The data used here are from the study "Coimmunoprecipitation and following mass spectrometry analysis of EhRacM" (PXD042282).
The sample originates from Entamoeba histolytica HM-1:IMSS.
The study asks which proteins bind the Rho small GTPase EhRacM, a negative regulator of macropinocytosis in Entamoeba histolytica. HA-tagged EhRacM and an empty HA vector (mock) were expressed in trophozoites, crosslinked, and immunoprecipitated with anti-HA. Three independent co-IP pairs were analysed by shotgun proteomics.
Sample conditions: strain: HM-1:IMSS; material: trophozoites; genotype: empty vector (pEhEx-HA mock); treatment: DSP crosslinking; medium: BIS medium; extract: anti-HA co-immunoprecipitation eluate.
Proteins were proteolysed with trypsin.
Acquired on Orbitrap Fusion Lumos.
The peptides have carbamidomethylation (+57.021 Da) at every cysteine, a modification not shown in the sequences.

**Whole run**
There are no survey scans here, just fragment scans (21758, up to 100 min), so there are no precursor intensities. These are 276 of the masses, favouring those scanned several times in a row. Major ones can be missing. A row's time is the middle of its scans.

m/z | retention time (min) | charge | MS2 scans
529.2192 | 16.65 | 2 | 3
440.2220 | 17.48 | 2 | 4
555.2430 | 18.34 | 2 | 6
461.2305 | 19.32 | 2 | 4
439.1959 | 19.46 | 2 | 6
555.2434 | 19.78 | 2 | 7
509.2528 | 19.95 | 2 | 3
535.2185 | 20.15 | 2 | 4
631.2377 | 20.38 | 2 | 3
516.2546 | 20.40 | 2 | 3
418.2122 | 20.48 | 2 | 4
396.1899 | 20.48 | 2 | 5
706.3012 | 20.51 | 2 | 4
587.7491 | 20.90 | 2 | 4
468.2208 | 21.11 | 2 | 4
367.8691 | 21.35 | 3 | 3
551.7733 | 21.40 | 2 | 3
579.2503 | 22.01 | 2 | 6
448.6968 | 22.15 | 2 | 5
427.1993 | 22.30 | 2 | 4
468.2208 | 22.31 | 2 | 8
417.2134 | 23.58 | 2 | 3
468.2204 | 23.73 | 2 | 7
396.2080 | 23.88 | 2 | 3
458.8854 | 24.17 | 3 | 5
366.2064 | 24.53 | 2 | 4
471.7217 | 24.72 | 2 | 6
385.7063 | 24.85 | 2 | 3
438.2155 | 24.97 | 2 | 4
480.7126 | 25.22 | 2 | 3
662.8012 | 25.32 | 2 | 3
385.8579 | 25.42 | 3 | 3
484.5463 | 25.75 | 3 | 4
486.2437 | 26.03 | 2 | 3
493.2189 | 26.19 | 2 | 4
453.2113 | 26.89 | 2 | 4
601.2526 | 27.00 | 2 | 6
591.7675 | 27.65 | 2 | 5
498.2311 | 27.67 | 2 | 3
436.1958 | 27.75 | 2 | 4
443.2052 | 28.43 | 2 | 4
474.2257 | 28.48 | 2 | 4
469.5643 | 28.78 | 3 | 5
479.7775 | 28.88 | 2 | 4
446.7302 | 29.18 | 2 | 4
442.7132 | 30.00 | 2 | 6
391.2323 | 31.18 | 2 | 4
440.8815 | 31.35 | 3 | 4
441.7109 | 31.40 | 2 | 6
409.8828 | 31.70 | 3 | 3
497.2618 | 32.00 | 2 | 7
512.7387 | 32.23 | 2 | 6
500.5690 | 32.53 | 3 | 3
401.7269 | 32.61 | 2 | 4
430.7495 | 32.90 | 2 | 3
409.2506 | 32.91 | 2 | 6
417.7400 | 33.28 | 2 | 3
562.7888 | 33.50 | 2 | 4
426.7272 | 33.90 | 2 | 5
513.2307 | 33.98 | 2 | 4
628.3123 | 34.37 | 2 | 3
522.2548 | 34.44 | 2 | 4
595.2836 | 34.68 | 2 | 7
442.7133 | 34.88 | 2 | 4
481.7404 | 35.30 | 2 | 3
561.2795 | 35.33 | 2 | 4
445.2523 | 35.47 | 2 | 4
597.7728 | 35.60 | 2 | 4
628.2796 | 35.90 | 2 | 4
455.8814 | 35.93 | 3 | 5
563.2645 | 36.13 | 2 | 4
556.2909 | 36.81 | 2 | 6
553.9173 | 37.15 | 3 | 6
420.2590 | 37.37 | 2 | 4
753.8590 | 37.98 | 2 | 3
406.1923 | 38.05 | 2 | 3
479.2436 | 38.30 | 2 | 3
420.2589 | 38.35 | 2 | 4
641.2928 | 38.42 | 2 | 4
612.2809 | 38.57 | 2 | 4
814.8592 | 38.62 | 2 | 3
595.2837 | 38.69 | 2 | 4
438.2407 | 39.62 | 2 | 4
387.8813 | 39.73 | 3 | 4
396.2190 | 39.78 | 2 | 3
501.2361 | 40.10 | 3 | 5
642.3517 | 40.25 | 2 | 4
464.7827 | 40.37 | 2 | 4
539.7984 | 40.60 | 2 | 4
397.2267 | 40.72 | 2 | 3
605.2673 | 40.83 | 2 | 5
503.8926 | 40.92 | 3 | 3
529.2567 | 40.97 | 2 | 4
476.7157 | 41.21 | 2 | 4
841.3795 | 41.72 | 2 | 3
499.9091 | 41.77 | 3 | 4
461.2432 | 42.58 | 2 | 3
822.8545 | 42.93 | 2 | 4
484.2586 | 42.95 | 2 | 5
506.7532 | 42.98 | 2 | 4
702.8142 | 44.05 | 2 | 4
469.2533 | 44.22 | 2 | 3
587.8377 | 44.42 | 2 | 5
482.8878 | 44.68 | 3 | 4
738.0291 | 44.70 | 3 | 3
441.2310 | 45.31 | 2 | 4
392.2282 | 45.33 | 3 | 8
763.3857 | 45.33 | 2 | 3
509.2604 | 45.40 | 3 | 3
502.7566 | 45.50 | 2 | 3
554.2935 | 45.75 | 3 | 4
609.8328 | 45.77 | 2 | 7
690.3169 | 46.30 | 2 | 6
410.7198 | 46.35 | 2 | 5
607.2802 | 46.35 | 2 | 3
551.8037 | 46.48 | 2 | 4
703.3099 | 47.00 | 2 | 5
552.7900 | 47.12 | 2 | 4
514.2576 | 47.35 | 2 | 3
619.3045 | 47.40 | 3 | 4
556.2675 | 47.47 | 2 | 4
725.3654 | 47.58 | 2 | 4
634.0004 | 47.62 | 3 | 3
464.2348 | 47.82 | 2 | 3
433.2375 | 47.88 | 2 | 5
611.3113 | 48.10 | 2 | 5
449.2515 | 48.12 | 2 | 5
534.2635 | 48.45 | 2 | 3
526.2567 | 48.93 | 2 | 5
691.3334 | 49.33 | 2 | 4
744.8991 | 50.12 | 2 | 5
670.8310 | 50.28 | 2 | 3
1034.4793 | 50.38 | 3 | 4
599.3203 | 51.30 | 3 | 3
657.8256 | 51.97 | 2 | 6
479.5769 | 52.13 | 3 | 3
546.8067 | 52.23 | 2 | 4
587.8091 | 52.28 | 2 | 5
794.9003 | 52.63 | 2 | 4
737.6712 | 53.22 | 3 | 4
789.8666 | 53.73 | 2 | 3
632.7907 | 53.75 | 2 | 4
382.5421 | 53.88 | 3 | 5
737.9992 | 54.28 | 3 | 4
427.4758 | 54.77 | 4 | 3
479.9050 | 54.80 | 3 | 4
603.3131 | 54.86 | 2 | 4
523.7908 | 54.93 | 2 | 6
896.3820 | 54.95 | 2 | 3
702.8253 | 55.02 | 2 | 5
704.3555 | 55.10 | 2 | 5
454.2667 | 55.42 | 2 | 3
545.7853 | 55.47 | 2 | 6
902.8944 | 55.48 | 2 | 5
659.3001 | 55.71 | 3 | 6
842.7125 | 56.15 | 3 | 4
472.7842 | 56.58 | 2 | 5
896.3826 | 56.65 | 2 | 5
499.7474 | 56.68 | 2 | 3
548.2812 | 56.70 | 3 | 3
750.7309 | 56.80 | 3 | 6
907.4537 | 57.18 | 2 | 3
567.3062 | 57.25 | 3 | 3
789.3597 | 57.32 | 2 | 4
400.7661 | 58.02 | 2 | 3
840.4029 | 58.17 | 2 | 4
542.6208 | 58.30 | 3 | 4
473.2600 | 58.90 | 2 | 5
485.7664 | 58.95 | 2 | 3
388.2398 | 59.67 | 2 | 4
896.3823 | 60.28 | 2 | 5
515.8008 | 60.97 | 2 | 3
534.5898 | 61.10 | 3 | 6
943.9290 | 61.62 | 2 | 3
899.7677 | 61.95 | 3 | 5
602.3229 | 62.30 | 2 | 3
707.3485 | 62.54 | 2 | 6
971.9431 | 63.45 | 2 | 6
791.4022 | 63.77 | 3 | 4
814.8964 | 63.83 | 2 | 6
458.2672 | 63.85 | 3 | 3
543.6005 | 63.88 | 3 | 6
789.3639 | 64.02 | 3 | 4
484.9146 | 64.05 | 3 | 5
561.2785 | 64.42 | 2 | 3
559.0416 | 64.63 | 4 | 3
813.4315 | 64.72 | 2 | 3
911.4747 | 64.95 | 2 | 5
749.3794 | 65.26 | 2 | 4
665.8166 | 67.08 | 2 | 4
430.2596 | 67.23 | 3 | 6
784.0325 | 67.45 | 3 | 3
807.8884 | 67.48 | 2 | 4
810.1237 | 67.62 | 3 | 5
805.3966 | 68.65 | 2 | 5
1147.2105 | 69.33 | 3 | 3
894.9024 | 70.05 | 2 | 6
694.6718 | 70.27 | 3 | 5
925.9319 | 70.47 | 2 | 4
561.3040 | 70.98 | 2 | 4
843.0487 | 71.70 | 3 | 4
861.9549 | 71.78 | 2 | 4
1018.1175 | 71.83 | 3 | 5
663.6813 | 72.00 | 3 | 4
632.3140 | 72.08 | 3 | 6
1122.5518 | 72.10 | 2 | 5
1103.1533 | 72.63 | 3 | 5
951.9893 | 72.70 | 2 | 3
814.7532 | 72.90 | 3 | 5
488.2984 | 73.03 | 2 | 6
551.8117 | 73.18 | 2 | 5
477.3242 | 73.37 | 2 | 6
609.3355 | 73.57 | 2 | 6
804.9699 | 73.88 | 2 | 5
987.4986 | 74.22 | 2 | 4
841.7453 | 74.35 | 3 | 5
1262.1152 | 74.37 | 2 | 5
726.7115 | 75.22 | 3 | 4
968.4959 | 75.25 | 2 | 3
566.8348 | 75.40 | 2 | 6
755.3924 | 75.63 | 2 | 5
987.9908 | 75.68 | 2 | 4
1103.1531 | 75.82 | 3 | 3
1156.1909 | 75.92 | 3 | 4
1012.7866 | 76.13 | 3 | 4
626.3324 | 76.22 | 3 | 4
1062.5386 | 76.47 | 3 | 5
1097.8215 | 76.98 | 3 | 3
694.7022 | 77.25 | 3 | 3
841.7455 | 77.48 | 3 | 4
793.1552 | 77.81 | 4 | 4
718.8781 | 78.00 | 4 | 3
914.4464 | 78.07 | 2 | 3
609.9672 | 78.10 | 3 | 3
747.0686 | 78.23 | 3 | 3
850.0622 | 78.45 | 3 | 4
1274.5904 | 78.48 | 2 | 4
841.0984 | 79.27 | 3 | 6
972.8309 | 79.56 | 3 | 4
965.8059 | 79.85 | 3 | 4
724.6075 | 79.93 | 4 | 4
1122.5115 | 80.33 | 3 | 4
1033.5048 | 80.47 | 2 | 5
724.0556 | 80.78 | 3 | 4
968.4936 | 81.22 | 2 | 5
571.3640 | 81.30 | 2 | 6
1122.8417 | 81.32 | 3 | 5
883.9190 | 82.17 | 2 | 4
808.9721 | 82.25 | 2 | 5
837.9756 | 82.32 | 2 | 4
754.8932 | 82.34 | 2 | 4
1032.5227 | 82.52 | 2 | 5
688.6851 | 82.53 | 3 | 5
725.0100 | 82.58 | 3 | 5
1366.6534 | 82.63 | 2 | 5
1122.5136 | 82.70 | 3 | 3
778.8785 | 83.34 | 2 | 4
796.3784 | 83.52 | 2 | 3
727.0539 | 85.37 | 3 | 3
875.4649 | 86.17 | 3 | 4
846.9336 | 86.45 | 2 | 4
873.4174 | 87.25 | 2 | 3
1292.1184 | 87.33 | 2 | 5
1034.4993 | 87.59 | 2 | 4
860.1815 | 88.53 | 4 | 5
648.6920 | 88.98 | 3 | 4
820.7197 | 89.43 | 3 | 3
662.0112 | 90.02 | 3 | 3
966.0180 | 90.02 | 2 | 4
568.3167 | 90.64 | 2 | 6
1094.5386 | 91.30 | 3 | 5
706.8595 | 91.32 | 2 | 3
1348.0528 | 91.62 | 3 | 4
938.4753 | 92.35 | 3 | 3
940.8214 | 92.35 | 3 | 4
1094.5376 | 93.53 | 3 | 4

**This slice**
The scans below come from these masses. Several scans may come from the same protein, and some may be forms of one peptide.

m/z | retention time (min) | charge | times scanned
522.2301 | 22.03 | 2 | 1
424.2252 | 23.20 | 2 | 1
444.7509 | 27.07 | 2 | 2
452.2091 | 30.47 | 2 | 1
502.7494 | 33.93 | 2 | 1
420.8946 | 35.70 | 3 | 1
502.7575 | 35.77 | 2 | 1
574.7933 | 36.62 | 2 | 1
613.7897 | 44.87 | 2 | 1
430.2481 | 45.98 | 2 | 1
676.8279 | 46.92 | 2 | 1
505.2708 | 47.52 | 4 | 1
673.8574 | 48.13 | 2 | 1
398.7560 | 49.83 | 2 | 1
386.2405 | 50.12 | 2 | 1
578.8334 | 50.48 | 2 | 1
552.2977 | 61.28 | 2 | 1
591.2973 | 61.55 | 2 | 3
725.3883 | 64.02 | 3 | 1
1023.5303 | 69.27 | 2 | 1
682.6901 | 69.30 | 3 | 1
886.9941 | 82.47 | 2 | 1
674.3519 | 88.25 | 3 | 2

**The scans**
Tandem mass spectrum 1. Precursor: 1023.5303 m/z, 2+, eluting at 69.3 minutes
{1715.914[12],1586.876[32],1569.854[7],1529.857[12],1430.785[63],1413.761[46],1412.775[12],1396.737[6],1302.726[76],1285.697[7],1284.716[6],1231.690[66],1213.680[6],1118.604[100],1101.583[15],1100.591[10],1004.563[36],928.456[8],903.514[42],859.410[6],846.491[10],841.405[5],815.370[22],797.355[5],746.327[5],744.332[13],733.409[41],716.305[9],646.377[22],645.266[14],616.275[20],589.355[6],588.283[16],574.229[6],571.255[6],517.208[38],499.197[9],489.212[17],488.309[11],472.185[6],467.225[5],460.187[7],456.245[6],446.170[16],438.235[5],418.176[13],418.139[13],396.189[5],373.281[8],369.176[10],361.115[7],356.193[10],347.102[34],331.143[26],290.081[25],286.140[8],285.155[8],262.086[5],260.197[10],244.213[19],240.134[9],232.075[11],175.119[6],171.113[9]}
What each peak is:
260.197  y2
373.281  y3
488.309  y4
589.355  y5
646.377  y6
733.409  y7
846.491  y8
903.514  y9
1004.563  y10
1118.604  y11
1231.690  y12
1302.726  y13
1430.785  y14
1529.857  y15
1586.876  y16
1715.914  y17
171.113  b2
331.143  b3
460.187  b4
517.208  b5
616.275  b6
744.332  b7
815.370  b8
928.456  b9
1100.591  y11-H2O
1101.583  y11-NH3
1213.680  y12-H2O
1284.716  y13-H2O
1285.697  y13-NH3
1412.775  y14-H2O
1413.761  y14-NH3
1569.854  y16-NH3
499.197  b5-H2O
797.355  b8-H2O
489.212  a5
588.283  a6
232.075  internal AC
262.086  internal CE-CO
285.155  internal GVQ
286.140  internal EGV
290.081  internal CE
347.102  internal CEG
356.193  internal GVQA
361.115  internal ACE
418.139  internal ACEG
446.170  internal CEGV
Likeliest peptide: VACEGVQAINTGLSGTDLLK 0.99

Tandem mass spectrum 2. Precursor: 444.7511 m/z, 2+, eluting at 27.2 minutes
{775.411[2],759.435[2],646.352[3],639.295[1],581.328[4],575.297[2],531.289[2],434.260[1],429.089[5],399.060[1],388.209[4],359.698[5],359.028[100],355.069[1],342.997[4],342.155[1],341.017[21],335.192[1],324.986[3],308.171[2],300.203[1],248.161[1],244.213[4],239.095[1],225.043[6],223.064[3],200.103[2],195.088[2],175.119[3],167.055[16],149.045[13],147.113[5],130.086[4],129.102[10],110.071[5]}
What each peak is:
147.113  y1
248.161  y2
335.192  y3
434.260  y4
581.328  y5
359.698  y6²⁺
775.411  y7
388.209  y7²⁺
308.171  b3
129.102  y1-H2O
130.086  y1-NH3
110.071  Imm-H
Likeliest peptide: IGHFVSTK 0.90

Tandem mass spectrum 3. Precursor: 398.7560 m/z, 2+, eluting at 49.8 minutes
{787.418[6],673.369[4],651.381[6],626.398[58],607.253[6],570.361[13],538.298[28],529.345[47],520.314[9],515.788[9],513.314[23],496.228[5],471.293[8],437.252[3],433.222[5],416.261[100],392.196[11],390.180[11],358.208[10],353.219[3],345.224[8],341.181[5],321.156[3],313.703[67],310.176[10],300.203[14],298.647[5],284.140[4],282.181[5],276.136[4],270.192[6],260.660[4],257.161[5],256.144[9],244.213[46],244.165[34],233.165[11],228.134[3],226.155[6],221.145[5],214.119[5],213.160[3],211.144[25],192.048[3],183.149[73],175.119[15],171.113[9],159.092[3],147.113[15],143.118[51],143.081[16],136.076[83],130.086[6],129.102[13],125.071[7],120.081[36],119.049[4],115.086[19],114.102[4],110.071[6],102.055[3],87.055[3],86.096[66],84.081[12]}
What each peak is:
175.119  y1
345.224  y3
416.261  y4
529.345  y5
626.398  y6
313.703  y6²⁺
171.113  b2
257.161  y2-NH3
143.118  a2
282.181  internal PIA
353.219  internal PIAA
86.096  Imm-L/I
Likeliest peptide: GLPIAAVR 0.99

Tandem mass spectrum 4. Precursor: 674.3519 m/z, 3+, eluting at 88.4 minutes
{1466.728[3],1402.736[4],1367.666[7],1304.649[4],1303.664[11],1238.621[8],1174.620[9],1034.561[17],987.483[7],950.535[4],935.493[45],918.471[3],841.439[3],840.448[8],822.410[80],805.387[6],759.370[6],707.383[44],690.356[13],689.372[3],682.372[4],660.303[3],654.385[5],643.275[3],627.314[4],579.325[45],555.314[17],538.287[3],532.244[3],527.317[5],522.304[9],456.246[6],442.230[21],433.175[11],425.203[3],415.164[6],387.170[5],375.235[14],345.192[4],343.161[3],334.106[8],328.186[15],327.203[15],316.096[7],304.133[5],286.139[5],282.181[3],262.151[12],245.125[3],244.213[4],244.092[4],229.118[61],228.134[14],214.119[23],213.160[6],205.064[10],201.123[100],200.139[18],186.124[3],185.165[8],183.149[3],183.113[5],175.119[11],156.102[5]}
What each peak is:
175.119  y1
262.151  y2
375.235  y3
522.304  y4
579.325  y5
707.383  y6
822.410  y7
935.493  y8
1034.561  y9
1238.621  y11
1367.666  y12
1466.728  y13
229.118  b2
328.186  b3
442.230  b4
555.314  b5
654.385  b6
840.448  b8
987.483  b9
245.125  y2-NH3
689.372  y6-H2O
690.356  y6-NH3
345.192  y6-H2O²⁺
805.387  y7-NH3
918.471  y8-NH3
1174.620  y11-CH4SO
1303.664  y12-CH4SO
1402.736  y13-CH4SO
425.203  b4-NH3
538.287  b5-NH3
201.123  a2
527.317  a5
185.165  internal IV-CO
186.124  internal VN-CO
200.139  internal NI-CO
205.064  internal GM(+15.99)
213.160  internal IV
214.119  internal VN
228.134  internal NI
244.092  internal DQ
286.139  internal VEG
304.133  internal GM(+15.99)V
316.096  internal EGM(+15.99)-H2O
327.203  internal IVN
334.106  internal EGM(+15.99)
433.175  internal VEGM(+15.99)
456.246  internal NIVE
Likeliest peptide: DIVNIVEGM(+15.99)VLDQGFLSR 0.99
Likely also present: IPATVAETVSTPLLGFFEK [z=3] - b3 282.181, y5 627.314, b7 682.372, y8 950.535

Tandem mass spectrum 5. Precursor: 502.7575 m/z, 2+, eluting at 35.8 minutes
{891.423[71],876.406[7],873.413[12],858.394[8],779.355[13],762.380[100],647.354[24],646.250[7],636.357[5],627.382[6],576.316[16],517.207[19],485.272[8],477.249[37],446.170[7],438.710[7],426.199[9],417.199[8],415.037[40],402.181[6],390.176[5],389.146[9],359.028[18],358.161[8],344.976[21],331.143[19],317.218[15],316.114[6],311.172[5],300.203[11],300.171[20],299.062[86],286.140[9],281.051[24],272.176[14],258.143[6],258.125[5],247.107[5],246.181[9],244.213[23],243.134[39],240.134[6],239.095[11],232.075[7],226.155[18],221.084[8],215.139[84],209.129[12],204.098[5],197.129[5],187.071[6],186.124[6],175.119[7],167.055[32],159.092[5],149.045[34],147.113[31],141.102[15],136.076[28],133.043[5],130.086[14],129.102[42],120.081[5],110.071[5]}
What each peak is:
147.113  y1
246.181  y2
317.218  y3
477.249  y4
576.316  y5
647.354  y6
762.380  y7
891.423  y8
243.134  b2
358.161  b3
858.394  b8
129.102  y1-H2O
130.086  y1-NH3
873.413  y8-H2O
215.139  a2
187.071  internal DA
232.075  internal CA
286.140  internal DAV
316.114  internal EDA
331.143  internal AVC
402.181  internal AVCA
446.170  internal DAVC
133.043  Imm-C(cam)
Likeliest peptide: IEDAVCAVK 0.99

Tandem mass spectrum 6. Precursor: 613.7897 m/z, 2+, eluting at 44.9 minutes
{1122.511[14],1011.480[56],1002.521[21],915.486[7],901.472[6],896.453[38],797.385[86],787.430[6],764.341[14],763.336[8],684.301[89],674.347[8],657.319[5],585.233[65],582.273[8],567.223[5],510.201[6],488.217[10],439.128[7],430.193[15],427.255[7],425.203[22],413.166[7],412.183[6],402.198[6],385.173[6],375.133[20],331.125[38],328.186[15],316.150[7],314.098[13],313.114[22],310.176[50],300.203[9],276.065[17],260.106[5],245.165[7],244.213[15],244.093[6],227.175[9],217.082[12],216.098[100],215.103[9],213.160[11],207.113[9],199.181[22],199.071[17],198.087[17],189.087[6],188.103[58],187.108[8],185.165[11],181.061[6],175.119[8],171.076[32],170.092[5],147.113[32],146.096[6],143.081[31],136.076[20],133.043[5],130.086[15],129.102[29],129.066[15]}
What each peak is:
147.113  y1
310.176  y2
425.203  y3
585.233  y4
684.301  y5
797.385  y6
896.453  y7
1011.480  y8
216.098  b2
331.125  b3
430.193  b4
129.102  y1-H2O
130.086  y1-NH3
567.223  y4-H2O
198.087  b2-H2O
199.071  b2-NH3
313.114  b3-H2O
314.098  b3-NH3
412.183  b4-H2O
413.166  b4-NH3
188.103  a2
402.198  a4
185.165  internal VI-CO
187.108  internal DV-CO
189.087  internal TD-CO
213.160  internal VI
215.103  internal DV
217.082  internal TD
260.106  internal VC
276.065  internal CD
316.150  internal TDV
328.186  internal DVI
375.133  internal VCD
427.255  internal DVIV
439.128  internal CDY
488.217  internal IVCD
133.043  Imm-C(cam)
136.076  Imm-Y
Likeliest peptide: NTDVIVCDYK 0.99

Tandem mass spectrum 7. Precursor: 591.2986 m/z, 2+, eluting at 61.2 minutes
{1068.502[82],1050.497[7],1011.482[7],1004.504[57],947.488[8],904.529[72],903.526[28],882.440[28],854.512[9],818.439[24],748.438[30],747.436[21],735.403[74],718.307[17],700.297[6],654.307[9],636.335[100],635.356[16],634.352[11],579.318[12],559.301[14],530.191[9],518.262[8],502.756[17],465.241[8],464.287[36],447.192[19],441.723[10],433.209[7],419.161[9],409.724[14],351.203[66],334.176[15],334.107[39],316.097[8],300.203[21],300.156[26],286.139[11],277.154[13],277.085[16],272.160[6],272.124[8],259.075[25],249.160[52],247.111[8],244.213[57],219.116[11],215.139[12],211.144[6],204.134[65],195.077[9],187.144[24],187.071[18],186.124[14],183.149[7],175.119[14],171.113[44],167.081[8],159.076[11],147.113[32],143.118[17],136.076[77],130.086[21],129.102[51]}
What each peak is:
147.113  y1
204.134  y2
351.203  y3
464.287  y4
579.318  y5
636.335  y6
735.403  y7
882.440  y8
441.723  y8²⁺
1011.482  y9
1068.502  y10
171.113  b2
300.156  b3
447.192  b4
718.307  b7
129.102  y1-H2O
130.086  y1-NH3
186.124  y2-H2O
334.176  y3-NH3
818.439  y8-CH4SO
409.724  y8-CH4SO²⁺
433.209  y8-NH3²⁺
947.488  y9-CH4SO
1004.504  y10-CH4SO
1050.497  y10-H2O
654.307  b7-CH4SO
700.297  b7-H2O
143.118  a2
272.160  a3
559.301  precursor-CH4SO²⁺
159.076  internal GE-CO
187.071  internal GE
219.116  internal M(+15.99)V-CO
247.111  internal M(+15.99)V
259.075  internal EM(+15.99)-H2O
272.124  internal VGD
277.085  internal EM(+15.99)
286.139  internal GDI
316.097  internal GEM(+15.99)-H2O
334.107  internal GEM(+15.99)
419.161  internal M(+15.99)VGD
Likeliest peptide: IGEM(+15.99)VGDIFGK 0.99

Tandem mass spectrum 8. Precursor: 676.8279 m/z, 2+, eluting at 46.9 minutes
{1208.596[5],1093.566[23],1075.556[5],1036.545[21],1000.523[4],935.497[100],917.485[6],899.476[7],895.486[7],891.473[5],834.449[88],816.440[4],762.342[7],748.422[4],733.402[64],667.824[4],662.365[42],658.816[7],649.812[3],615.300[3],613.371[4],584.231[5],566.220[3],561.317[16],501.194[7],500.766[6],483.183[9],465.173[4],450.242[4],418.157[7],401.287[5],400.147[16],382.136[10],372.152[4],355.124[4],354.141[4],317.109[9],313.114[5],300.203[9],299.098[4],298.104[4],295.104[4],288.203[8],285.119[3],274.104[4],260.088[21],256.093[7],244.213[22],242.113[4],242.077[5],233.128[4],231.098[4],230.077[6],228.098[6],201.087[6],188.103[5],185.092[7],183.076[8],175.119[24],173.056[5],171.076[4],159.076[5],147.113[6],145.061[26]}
What each peak is:
175.119  y1
288.203  y2
401.287  y3
561.317  y4
662.365  y5
733.402  y6
834.449  y7
935.497  y8
1036.545  y9
1093.566  y10
1208.596  y11
145.061  b2
260.088  b3
317.109  b4
418.157  b5
816.440  y7-H2O
917.485  y8-H2O
1075.556  y10-H2O
242.077  b3-H2O
299.098  b4-H2O
400.147  b5-H2O
501.194  b6-H2O
667.824  precursor-H2O²⁺
159.076  internal GT
173.056  internal GD
230.077  internal GDG
256.093  internal DGT-H2O
274.104  internal DGT
Likeliest peptide: SGDGTTTATCLLR 0.99

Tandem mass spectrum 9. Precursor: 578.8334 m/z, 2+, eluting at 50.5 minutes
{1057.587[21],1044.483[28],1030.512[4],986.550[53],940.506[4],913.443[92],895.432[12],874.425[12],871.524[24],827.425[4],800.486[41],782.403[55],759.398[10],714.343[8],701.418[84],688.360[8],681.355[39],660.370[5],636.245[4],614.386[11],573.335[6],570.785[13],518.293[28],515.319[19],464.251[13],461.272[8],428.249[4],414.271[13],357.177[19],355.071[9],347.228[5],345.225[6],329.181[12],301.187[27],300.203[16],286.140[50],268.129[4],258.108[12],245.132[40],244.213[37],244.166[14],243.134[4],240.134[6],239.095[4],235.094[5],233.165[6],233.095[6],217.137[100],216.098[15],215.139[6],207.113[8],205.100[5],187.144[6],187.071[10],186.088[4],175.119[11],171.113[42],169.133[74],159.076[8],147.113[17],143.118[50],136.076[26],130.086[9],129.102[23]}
What each peak is:
147.113  y1
244.166  y2
301.187  y3
414.271  y4
515.319  y5
614.386  y6
701.418  y7
800.486  y8
871.524  y9
986.550  y10
1057.587  y11
171.113  b2
286.140  b3
357.177  b4
129.102  y1-H2O
130.086  y1-NH3
268.129  b3-H2O
143.118  a2
329.181  a4
258.108  internal ADA
Likeliest peptide: VADAVSVTLGPK 0.99
Likely also present: IMMTYGGGSIK [z=2] - b2 245.132, y3 347.228, y5 461.272, y6 518.293, y7 681.355, y8 782.403, y9 913.443, y10 1044.483

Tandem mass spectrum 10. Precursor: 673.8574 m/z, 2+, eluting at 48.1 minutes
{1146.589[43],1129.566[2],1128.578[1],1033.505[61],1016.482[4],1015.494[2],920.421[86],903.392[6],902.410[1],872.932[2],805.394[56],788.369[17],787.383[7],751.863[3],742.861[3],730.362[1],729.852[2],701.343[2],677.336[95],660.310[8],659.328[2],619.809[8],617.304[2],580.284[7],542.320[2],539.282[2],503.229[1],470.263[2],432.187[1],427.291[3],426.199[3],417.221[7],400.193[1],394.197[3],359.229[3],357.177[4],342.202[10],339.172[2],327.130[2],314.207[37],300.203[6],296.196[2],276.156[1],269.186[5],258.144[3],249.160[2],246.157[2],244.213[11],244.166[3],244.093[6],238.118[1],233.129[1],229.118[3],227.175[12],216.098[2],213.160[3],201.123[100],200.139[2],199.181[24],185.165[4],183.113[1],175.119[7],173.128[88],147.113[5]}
What each peak is:
175.119  y1
246.157  y2
417.221  y4
580.284  y5
677.336  y6
339.172  y6²⁺
805.394  y7
920.421  y8
1033.505  y9
1146.589  y10
201.123  b2
314.207  b3
427.291  b4
542.320  b5
400.193  y4-NH3
660.310  y6-NH3
788.369  y7-NH3
902.410  y8-H2O
903.392  y8-NH3
1015.494  y9-H2O
1016.482  y9-NH3
1128.578  y10-H2O
1129.566  y10-NH3
183.113  b2-H2O
296.196  b3-H2O
173.128  a2
185.165  internal VI-CO
199.181  internal II-CO
213.160  internal VI
216.098  internal DQ-CO
227.175  internal II
229.118  internal ID
244.093  internal DQ
342.202  internal IID
357.177  internal IDQ
432.187  internal PYGN
470.263  internal IIDQ
503.229  internal PYGNA
Likeliest peptide: TVIIDQPYGNAR 0.99

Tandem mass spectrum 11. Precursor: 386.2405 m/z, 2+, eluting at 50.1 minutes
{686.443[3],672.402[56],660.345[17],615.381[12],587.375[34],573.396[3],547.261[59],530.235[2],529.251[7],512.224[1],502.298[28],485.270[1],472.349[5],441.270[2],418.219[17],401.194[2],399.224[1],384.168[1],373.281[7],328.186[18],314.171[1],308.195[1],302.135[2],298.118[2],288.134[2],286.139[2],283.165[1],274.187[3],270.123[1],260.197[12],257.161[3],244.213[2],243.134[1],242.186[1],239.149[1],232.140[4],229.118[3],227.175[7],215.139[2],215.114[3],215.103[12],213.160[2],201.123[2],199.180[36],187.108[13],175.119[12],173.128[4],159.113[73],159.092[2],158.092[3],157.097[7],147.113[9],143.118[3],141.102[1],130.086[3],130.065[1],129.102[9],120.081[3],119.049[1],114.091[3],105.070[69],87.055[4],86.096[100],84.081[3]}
What each peak is:
175.119  y1
274.187  y2
502.298  y4
615.381  y5
308.195  y5²⁺
672.402  y6
157.097  b2
158.092  y1-NH3
257.161  y2-NH3
485.270  y4-NH3
129.102  a2
242.186  a3
286.139  internal GID
328.186  internal DIV
399.224  internal GIDI
441.270  internal IDIV
86.096  Imm-L/I
Likeliest peptide: VGIDIVR 0.80

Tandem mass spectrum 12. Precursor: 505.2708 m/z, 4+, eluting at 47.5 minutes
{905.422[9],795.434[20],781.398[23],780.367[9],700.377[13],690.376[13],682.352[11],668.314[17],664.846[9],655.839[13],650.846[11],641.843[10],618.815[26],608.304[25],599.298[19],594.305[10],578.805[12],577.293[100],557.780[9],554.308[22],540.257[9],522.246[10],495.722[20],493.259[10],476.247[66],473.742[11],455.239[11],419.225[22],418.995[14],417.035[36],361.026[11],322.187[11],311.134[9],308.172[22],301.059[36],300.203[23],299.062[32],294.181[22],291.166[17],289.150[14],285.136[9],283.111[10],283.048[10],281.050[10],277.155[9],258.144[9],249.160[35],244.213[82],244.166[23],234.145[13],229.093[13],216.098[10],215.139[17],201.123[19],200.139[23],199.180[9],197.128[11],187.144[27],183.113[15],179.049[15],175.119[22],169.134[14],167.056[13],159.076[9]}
What each peak is:
234.145  y2
291.166  y3
419.225  y5
476.247  y6
577.293  y7
289.150  y7²⁺
690.376  y8
308.172  b3
455.239  b4
554.308  b5
493.259  b9²⁺
557.780  b10²⁺
608.304  b11²⁺
664.846  b12²⁺
599.298  b11-H2O²⁺
655.839  b12-H2O²⁺
216.098  internal TGG
Likeliest peptide: IGHFVSTKDETIITGGAGSK 0.99

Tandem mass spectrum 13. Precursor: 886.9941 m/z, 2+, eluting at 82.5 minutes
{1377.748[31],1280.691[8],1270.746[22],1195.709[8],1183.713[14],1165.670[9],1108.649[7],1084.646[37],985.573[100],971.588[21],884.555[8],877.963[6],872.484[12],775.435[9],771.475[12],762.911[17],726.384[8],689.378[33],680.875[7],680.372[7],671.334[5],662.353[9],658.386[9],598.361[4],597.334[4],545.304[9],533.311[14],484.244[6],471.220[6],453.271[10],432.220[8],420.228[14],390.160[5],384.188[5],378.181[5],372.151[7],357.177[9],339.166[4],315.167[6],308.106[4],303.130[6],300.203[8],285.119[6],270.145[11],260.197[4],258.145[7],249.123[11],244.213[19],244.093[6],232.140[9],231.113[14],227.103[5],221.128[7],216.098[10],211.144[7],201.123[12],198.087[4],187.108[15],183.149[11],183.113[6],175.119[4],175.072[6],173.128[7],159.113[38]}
What each peak is:
260.197  y2
420.228  y3
533.311  y4
662.353  y5
775.435  y6
985.573  y8
1084.646  y9
1183.713  y10
1270.746  y11
201.123  b2
183.113  b2-H2O
270.145  b3-H2O
357.177  b4-H2O
671.334  b7-H2O
173.128  a2
285.119  internal SSQ-H2O
303.130  internal SSQ
315.167  internal QSV
390.160  internal SSSQ
453.271  internal PLLE
726.384  internal PLLELC
Likeliest peptide: LSSSQSVVPLLELCLK 0.99
Likely also present: FTFPDGHSILLLAEGR [z=2] - y1 175.119, y2 232.140, b2 249.123, y4 432.220, y5 545.304, y6 658.386, y7 771.475, y8 884.555, y9 971.588, y10 1108.649, y11 1165.670, y12 1280.691, y13 1377.748

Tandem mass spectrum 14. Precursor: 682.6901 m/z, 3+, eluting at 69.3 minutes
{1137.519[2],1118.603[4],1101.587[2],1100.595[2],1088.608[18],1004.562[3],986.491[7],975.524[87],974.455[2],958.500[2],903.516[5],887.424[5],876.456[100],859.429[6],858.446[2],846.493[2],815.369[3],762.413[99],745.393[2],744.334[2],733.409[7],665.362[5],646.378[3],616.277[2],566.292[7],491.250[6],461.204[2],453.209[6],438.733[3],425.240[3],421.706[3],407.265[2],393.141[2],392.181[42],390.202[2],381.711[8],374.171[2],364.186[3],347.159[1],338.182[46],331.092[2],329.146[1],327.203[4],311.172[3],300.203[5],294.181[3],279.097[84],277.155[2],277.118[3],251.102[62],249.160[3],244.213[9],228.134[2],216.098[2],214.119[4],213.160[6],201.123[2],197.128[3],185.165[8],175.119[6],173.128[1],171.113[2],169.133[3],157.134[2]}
The same neutral mass as scan 1, at another charge and at about the same time. Recurring here: scan 1's b7, b8, y6, y7, y8, y9, y10 and y11.
What each peak is:
646.378  y6
733.409  y7
846.493  y8
903.516  y9
1004.562  y10
1118.603  y11
171.113  b2
616.277  b6
744.334  b7
815.369  b8
1100.595  y11-H2O
1101.587  y11-NH3
Likeliest peptide: VACEGVQAINTGLSGTDLLK 0.90

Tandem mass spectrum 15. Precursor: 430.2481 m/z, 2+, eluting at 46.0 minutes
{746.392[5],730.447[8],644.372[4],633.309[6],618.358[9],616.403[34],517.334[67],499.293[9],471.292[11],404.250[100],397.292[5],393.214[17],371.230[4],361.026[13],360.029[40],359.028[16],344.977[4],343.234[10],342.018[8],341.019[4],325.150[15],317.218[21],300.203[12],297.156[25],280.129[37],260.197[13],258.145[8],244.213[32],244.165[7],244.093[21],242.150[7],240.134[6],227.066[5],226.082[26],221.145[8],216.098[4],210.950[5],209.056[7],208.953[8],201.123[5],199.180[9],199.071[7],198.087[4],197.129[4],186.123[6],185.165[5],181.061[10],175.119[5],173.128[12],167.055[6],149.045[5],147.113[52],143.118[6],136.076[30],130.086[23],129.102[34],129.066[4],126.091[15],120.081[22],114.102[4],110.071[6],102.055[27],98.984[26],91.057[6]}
What each peak is:
147.113  y1
260.197  y2
317.218  y3
404.250  y4
517.334  y5
616.403  y6
730.447  y7
244.093  b2
129.102  y1-H2O
130.086  y1-NH3
226.082  b2-H2O
227.066  b2-NH3
325.150  b3-H2O
102.055  a1
216.098  a2
173.128  internal LS-CO
201.123  internal LS
240.134  internal LSG-H2O
258.145  internal LSG
371.230  internal LSGI
Likeliest peptide: ENVLSGIK 0.99

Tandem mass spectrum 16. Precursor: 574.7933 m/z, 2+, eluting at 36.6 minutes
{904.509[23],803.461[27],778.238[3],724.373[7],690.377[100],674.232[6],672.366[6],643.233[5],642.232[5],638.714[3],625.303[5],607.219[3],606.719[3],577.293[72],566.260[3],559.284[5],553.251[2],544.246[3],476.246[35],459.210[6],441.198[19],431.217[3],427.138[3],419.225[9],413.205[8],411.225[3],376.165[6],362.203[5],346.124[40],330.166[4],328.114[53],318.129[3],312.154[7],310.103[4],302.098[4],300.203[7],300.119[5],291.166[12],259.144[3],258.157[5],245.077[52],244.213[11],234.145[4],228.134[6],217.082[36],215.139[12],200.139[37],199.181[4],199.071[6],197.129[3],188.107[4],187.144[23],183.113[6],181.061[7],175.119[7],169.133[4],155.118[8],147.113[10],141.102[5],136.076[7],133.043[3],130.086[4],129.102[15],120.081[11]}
Compared with scan 12, the neutral mass is about 869.48 Da lighter. Recurring here: scan 12's y2, y3, y5, y6, y7 and y8.
What each peak is:
147.113  y1
234.145  y2
291.166  y3
362.203  y4
419.225  y5
476.246  y6
577.293  y7
690.377  y8
803.461  y9
904.509  y10
245.077  b2
346.124  b3
459.210  b4
129.102  y1-H2O
130.086  y1-NH3
559.284  y7-H2O
672.366  y8-H2O
328.114  b3-H2O
441.198  b4-H2O
217.082  a2
318.129  a3
187.144  internal TI-CO
197.129  internal TI-H2O
215.139  internal TI
Likeliest peptide: DETIITGGAGSK 0.99

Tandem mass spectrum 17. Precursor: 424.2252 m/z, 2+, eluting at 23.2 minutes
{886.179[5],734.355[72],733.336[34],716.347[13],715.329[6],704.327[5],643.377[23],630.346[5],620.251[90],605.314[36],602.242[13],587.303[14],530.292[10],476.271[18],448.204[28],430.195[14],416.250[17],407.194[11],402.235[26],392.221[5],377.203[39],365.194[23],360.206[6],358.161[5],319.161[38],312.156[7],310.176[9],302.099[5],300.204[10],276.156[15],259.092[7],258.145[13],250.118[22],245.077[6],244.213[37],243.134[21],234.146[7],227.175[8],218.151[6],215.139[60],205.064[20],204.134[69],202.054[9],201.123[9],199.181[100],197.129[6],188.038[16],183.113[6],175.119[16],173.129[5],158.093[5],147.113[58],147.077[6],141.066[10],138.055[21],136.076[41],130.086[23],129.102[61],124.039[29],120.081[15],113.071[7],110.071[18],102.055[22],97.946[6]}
What each peak is:
147.113  y1
276.156  y2
377.203  y3
476.271  y4
605.314  y5
734.355  y6
243.134  b2
129.102  y1-H2O
130.086  y1-NH3
258.145  y2-H2O
587.303  y5-H2O
716.347  y6-H2O
215.139  a2
358.161  internal EEV
102.055  Imm-E
Likeliest peptide: IEEVTEK 0.98

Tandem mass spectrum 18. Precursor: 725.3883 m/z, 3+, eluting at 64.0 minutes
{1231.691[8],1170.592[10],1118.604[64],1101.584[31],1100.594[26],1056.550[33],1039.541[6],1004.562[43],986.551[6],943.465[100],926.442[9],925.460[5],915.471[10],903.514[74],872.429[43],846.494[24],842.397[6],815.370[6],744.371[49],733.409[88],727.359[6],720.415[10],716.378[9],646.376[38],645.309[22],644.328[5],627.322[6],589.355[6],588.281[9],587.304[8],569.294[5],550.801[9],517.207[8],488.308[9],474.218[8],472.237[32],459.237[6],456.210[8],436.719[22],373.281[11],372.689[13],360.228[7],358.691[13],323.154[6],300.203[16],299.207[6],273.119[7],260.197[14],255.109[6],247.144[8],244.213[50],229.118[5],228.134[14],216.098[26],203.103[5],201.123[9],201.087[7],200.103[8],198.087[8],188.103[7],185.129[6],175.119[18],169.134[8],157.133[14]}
Compared with scan 14, the neutral mass is about 128.09 Da heavier. Shared peaks include that scan's y6, y7, y8, y9, y10 and y11. Moved by the same mass: scan 14's b2 to 299.207 (b3 here), b6 to 744.371 (b7 here), b7 to 872.429 (b8 here), b8 to 943.465 (b9 here).
What each peak is:
260.197  y2
373.281  y3
488.308  y4
589.355  y5
646.376  y6
733.409  y7
846.494  y8
903.514  y9
1004.562  y10
1118.604  y11
1231.691  y12
299.207  b3
459.237  b4
588.281  b5
323.154  b6²⁺
744.371  b7
372.689  b7²⁺
872.429  b8
436.719  b8²⁺
943.465  b9
472.237  b9²⁺
1056.550  b10
1170.592  b11
716.378  y7-NH3
358.691  y7-NH3²⁺
986.551  y10-H2O
1100.594  y11-H2O
1101.584  y11-NH3
550.801  y11-H2O²⁺
925.460  b9-H2O
926.442  b9-NH3
627.322  b12-H2O²⁺
915.471  a9
157.133  internal AI-CO
185.129  internal AI
188.103  internal NT-CO
198.087  internal NT-H2O
200.103  internal QA
201.123  internal LS
216.098  internal NT
228.134  internal VQ
229.118  internal DL
255.109  internal NTG-H2O
273.119  internal NTG
Likeliest peptide: KVACEGVQAINTGLSGTDLLK 0.99

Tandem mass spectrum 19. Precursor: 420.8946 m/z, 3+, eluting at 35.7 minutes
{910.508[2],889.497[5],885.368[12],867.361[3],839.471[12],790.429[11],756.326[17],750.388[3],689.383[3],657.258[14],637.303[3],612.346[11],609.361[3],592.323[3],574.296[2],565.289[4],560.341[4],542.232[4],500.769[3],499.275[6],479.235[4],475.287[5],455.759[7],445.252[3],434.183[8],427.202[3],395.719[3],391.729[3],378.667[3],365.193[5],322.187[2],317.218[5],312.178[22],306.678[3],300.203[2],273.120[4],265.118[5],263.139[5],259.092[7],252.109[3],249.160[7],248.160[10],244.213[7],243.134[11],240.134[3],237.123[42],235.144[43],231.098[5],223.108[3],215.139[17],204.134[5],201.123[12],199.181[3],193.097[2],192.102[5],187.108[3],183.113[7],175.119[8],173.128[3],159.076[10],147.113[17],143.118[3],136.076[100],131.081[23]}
Compared with scan 17, this peptide measures about 413.23 Da heavier. Recurring here: scan 17's b2 and y1. Moved by the same mass: that scan's y2 to 689.383 (y6 here), y3 to 790.429 (y7 here), y4 to 889.497 (y8 here).
What each peak is:
147.113  y1
204.134  y2
317.218  y3
560.341  y5
689.383  y6
790.429  y7
395.719  y7²⁺
889.497  y8
445.252  y8²⁺
574.296  y10²⁺
243.134  b2
187.108  y2-NH3
500.769  y9-H2O²⁺
565.289  y10-H2O²⁺
215.139  a2
Likeliest peptide: IEEVTEKDLGK 0.99

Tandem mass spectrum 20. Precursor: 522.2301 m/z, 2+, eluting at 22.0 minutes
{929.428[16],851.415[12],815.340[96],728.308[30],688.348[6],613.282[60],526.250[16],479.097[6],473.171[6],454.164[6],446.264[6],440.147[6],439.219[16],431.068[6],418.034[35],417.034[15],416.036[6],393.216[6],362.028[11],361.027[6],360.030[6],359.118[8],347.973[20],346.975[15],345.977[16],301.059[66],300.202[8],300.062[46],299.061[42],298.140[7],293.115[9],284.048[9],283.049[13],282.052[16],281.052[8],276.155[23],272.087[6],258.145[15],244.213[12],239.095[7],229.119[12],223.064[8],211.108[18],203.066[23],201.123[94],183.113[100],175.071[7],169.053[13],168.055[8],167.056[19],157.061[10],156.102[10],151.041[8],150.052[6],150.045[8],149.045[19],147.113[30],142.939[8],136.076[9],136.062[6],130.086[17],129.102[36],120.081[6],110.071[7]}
What each peak is:
147.113  y1
276.155  y2
439.219  y3
526.250  y4
613.282  y5
728.308  y6
815.340  y7
229.119  b2
129.102  y1-H2O
130.086  y1-NH3
258.145  y2-H2O
211.108  b2-H2O
298.140  b3-H2O
201.123  a2
136.076  Imm-Y
Likeliest peptide: EVSDSSYEK 0.99

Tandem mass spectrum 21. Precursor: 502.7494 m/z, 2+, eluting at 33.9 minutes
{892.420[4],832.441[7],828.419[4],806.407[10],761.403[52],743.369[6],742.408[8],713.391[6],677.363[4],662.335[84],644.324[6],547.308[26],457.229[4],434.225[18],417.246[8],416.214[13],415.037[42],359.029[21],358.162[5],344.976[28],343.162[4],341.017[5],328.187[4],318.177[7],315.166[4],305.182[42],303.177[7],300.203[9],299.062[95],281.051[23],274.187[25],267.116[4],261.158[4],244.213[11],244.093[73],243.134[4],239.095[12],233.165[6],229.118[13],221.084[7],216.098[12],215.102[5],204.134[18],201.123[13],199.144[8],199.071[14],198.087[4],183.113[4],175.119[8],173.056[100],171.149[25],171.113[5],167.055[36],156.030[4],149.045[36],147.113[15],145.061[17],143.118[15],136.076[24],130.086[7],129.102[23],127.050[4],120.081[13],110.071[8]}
What each peak is:
147.113  y1
204.134  y2
305.182  y3
434.225  y4
547.308  y5
662.335  y6
761.403  y7
832.441  y8
173.056  b2
244.093  b3
343.162  b4
129.102  y1-H2O
130.086  y1-NH3
416.214  y4-H2O
644.324  y6-H2O
145.061  a2
216.098  a3
315.166  a4
143.118  internal AV-CO
171.113  internal AV
201.123  internal DI-CO
215.102  internal VD
229.118  internal DI
243.134  internal IE
328.187  internal VDI
358.162  internal DIE
457.229  internal VDIE
Likeliest peptide: DGAVDIETGK 0.99

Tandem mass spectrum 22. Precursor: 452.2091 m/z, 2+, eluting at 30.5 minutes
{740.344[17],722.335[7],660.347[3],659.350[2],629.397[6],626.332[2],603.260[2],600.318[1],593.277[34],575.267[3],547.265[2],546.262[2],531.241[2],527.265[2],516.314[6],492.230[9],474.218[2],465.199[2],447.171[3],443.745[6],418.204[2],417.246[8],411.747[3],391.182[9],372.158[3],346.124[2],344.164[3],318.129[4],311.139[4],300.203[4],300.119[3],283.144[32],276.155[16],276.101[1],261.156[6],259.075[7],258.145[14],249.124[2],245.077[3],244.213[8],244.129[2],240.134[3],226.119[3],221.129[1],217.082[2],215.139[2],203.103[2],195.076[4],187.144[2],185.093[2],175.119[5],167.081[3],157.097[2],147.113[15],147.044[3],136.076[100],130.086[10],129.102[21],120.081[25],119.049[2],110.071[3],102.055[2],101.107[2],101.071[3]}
What each peak is:
147.113  y1
276.155  y2
391.182  y3
492.230  y4
593.277  y5
740.344  y6
311.139  b2
129.102  y1-H2O
130.086  y1-NH3
258.145  y2-H2O
474.218  y4-H2O
575.267  y5-H2O
722.335  y6-H2O
283.144  a2
185.093  internal TT-H2O
203.103  internal TT
217.082  internal TD
221.129  internal FT-CO
245.077  internal DE
249.124  internal FT
300.119  internal TTD-H2O
318.129  internal TTD
346.124  internal TDE
447.171  internal TTDE
465.199  internal FTTD
101.107  Imm-K
102.055  Imm-E
120.081  Imm-F
136.076  Imm-Y
Likeliest peptide: YFTTDEK 0.99

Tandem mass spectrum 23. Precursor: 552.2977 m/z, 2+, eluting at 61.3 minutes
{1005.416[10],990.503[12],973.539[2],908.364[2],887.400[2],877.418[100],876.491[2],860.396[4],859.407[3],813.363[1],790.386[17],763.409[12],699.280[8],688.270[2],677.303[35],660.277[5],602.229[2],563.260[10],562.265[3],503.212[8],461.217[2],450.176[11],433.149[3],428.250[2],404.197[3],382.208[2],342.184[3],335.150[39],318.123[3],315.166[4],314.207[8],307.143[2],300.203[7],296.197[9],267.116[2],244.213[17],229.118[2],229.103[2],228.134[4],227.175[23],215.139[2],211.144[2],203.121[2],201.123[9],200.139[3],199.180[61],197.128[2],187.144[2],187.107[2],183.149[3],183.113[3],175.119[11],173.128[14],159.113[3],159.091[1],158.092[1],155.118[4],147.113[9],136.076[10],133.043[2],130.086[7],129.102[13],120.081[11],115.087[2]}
What each peak is:
175.119  y1
335.150  y2
450.176  y3
563.260  y4
677.303  y5
790.386  y6
877.418  y7
990.503  y8
227.175  b2
314.207  b3
158.092  y1-NH3
318.123  y2-NH3
433.149  y3-NH3
660.277  y5-NH3
859.407  y7-H2O
860.396  y7-NH3
296.197  b3-H2O
199.180  a2
173.128  internal LS-CO
183.113  internal LS-H2O
200.139  internal LN-CO
201.123  internal LS
228.134  internal LN
229.118  internal ID
315.166  internal SLN
428.250  internal LSLN
133.043  Imm-C(cam)
Likeliest peptide: LLSLNIDCR 0.99

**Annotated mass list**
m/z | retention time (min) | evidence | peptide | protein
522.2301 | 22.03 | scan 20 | EVSDSSYEK | Chaperonin 1 60 kDa (A0A8U0WP12)
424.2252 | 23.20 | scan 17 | IEEVTEK | Chaperonin 1 60 kDa (A0A8U0WP12)
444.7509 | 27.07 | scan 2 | IGHFVSTK | Chaperonin 1 60 kDa (A0A8U0WP12)
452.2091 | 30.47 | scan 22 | YFTTDEK | Chaperonin 1 60 kDa (A0A8U0WP12)
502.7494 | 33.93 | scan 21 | DGAVDIETGK | Chaperonin 1 60 kDa (A0A8U0WP12)
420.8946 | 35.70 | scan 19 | IEEVTEKDLGK | Chaperonin 1 60 kDa (A0A8U0WP12)
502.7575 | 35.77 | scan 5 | IEDAVCAVK | Chaperonin 1 60 kDa (A0A8U0WP12)
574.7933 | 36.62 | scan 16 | DETIITGGAGSK | Chaperonin 1 60 kDa (A0A8U0WP12)
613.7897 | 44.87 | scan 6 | NTDVIVCDYK | Chaperonin 1 60 kDa (A0A8U0WP12)
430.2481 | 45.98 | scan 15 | ENVLSGIK | Chaperonin 1 60 kDa (A0A8U0WP12)
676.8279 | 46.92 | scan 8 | SGDGTTTATCLLR | Chaperonin 1 60 kDa (A0A8U0WP12)
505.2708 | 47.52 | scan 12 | IGHFVSTKDETIITGGAGSK | Chaperonin 1 60 kDa (A0A8U0WP12)
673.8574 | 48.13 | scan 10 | TVIIDQPYGNAR | Chaperonin 1 60 kDa (A0A8U0WP12)
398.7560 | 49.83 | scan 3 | GLPIAAVR | Chaperonin 1 60 kDa (A0A8U0WP12)
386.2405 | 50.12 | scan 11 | VGIDIVR (uncertain) | Chaperonin 1 60 kDa (A0A8U0WP12), if the peptide is right
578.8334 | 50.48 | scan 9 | VADAVSVTLGPK | Chaperonin 1 60 kDa (A0A8U0WP12)
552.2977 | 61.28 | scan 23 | LLSLNIDCR | Chaperonin 1 60 kDa (A0A8U0WP12)
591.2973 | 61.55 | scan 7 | IGEM(+15.99)VGDIFGK | Chaperonin 1 60 kDa (A0A8U0WP12)
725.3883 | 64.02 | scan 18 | KVACEGVQAINTGLSGTDLLK | Chaperonin 1 60 kDa (A0A8U0WP12)
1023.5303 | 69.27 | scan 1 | VACEGVQAINTGLSGTDLLK | Chaperonin 1 60 kDa (A0A8U0WP12)
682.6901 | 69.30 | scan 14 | VACEGVQAINTGLSGTDLLK | Chaperonin 1 60 kDa (A0A8U0WP12)
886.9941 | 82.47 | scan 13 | LSSSQSVVPLLELCLK | Chaperonin 1 60 kDa (A0A8U0WP12)
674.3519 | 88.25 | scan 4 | DIVNIVEGM(+15.99)VLDQGFLSR | Chaperonin 1 60 kDa (A0A8U0WP12)

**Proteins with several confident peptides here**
- Scans 1, 2, 3, 4, 5, 6, 7, 8, 9, 10, 12, 13, 14, 15, 16, 17, 18, 19, 20, 21, 22 and 23: 21 peptides of Chaperonin 1 60 kDa (EHI_178570, A0A8U0WP12). These scans cover residues 12-28, 30-41, 44-55, 92-125, 164-174, 178-187, 191-215, 223-248, 275-282, 314-344, 359-367 and 401-409 of its 536 residues. Scan 11 may belong here too.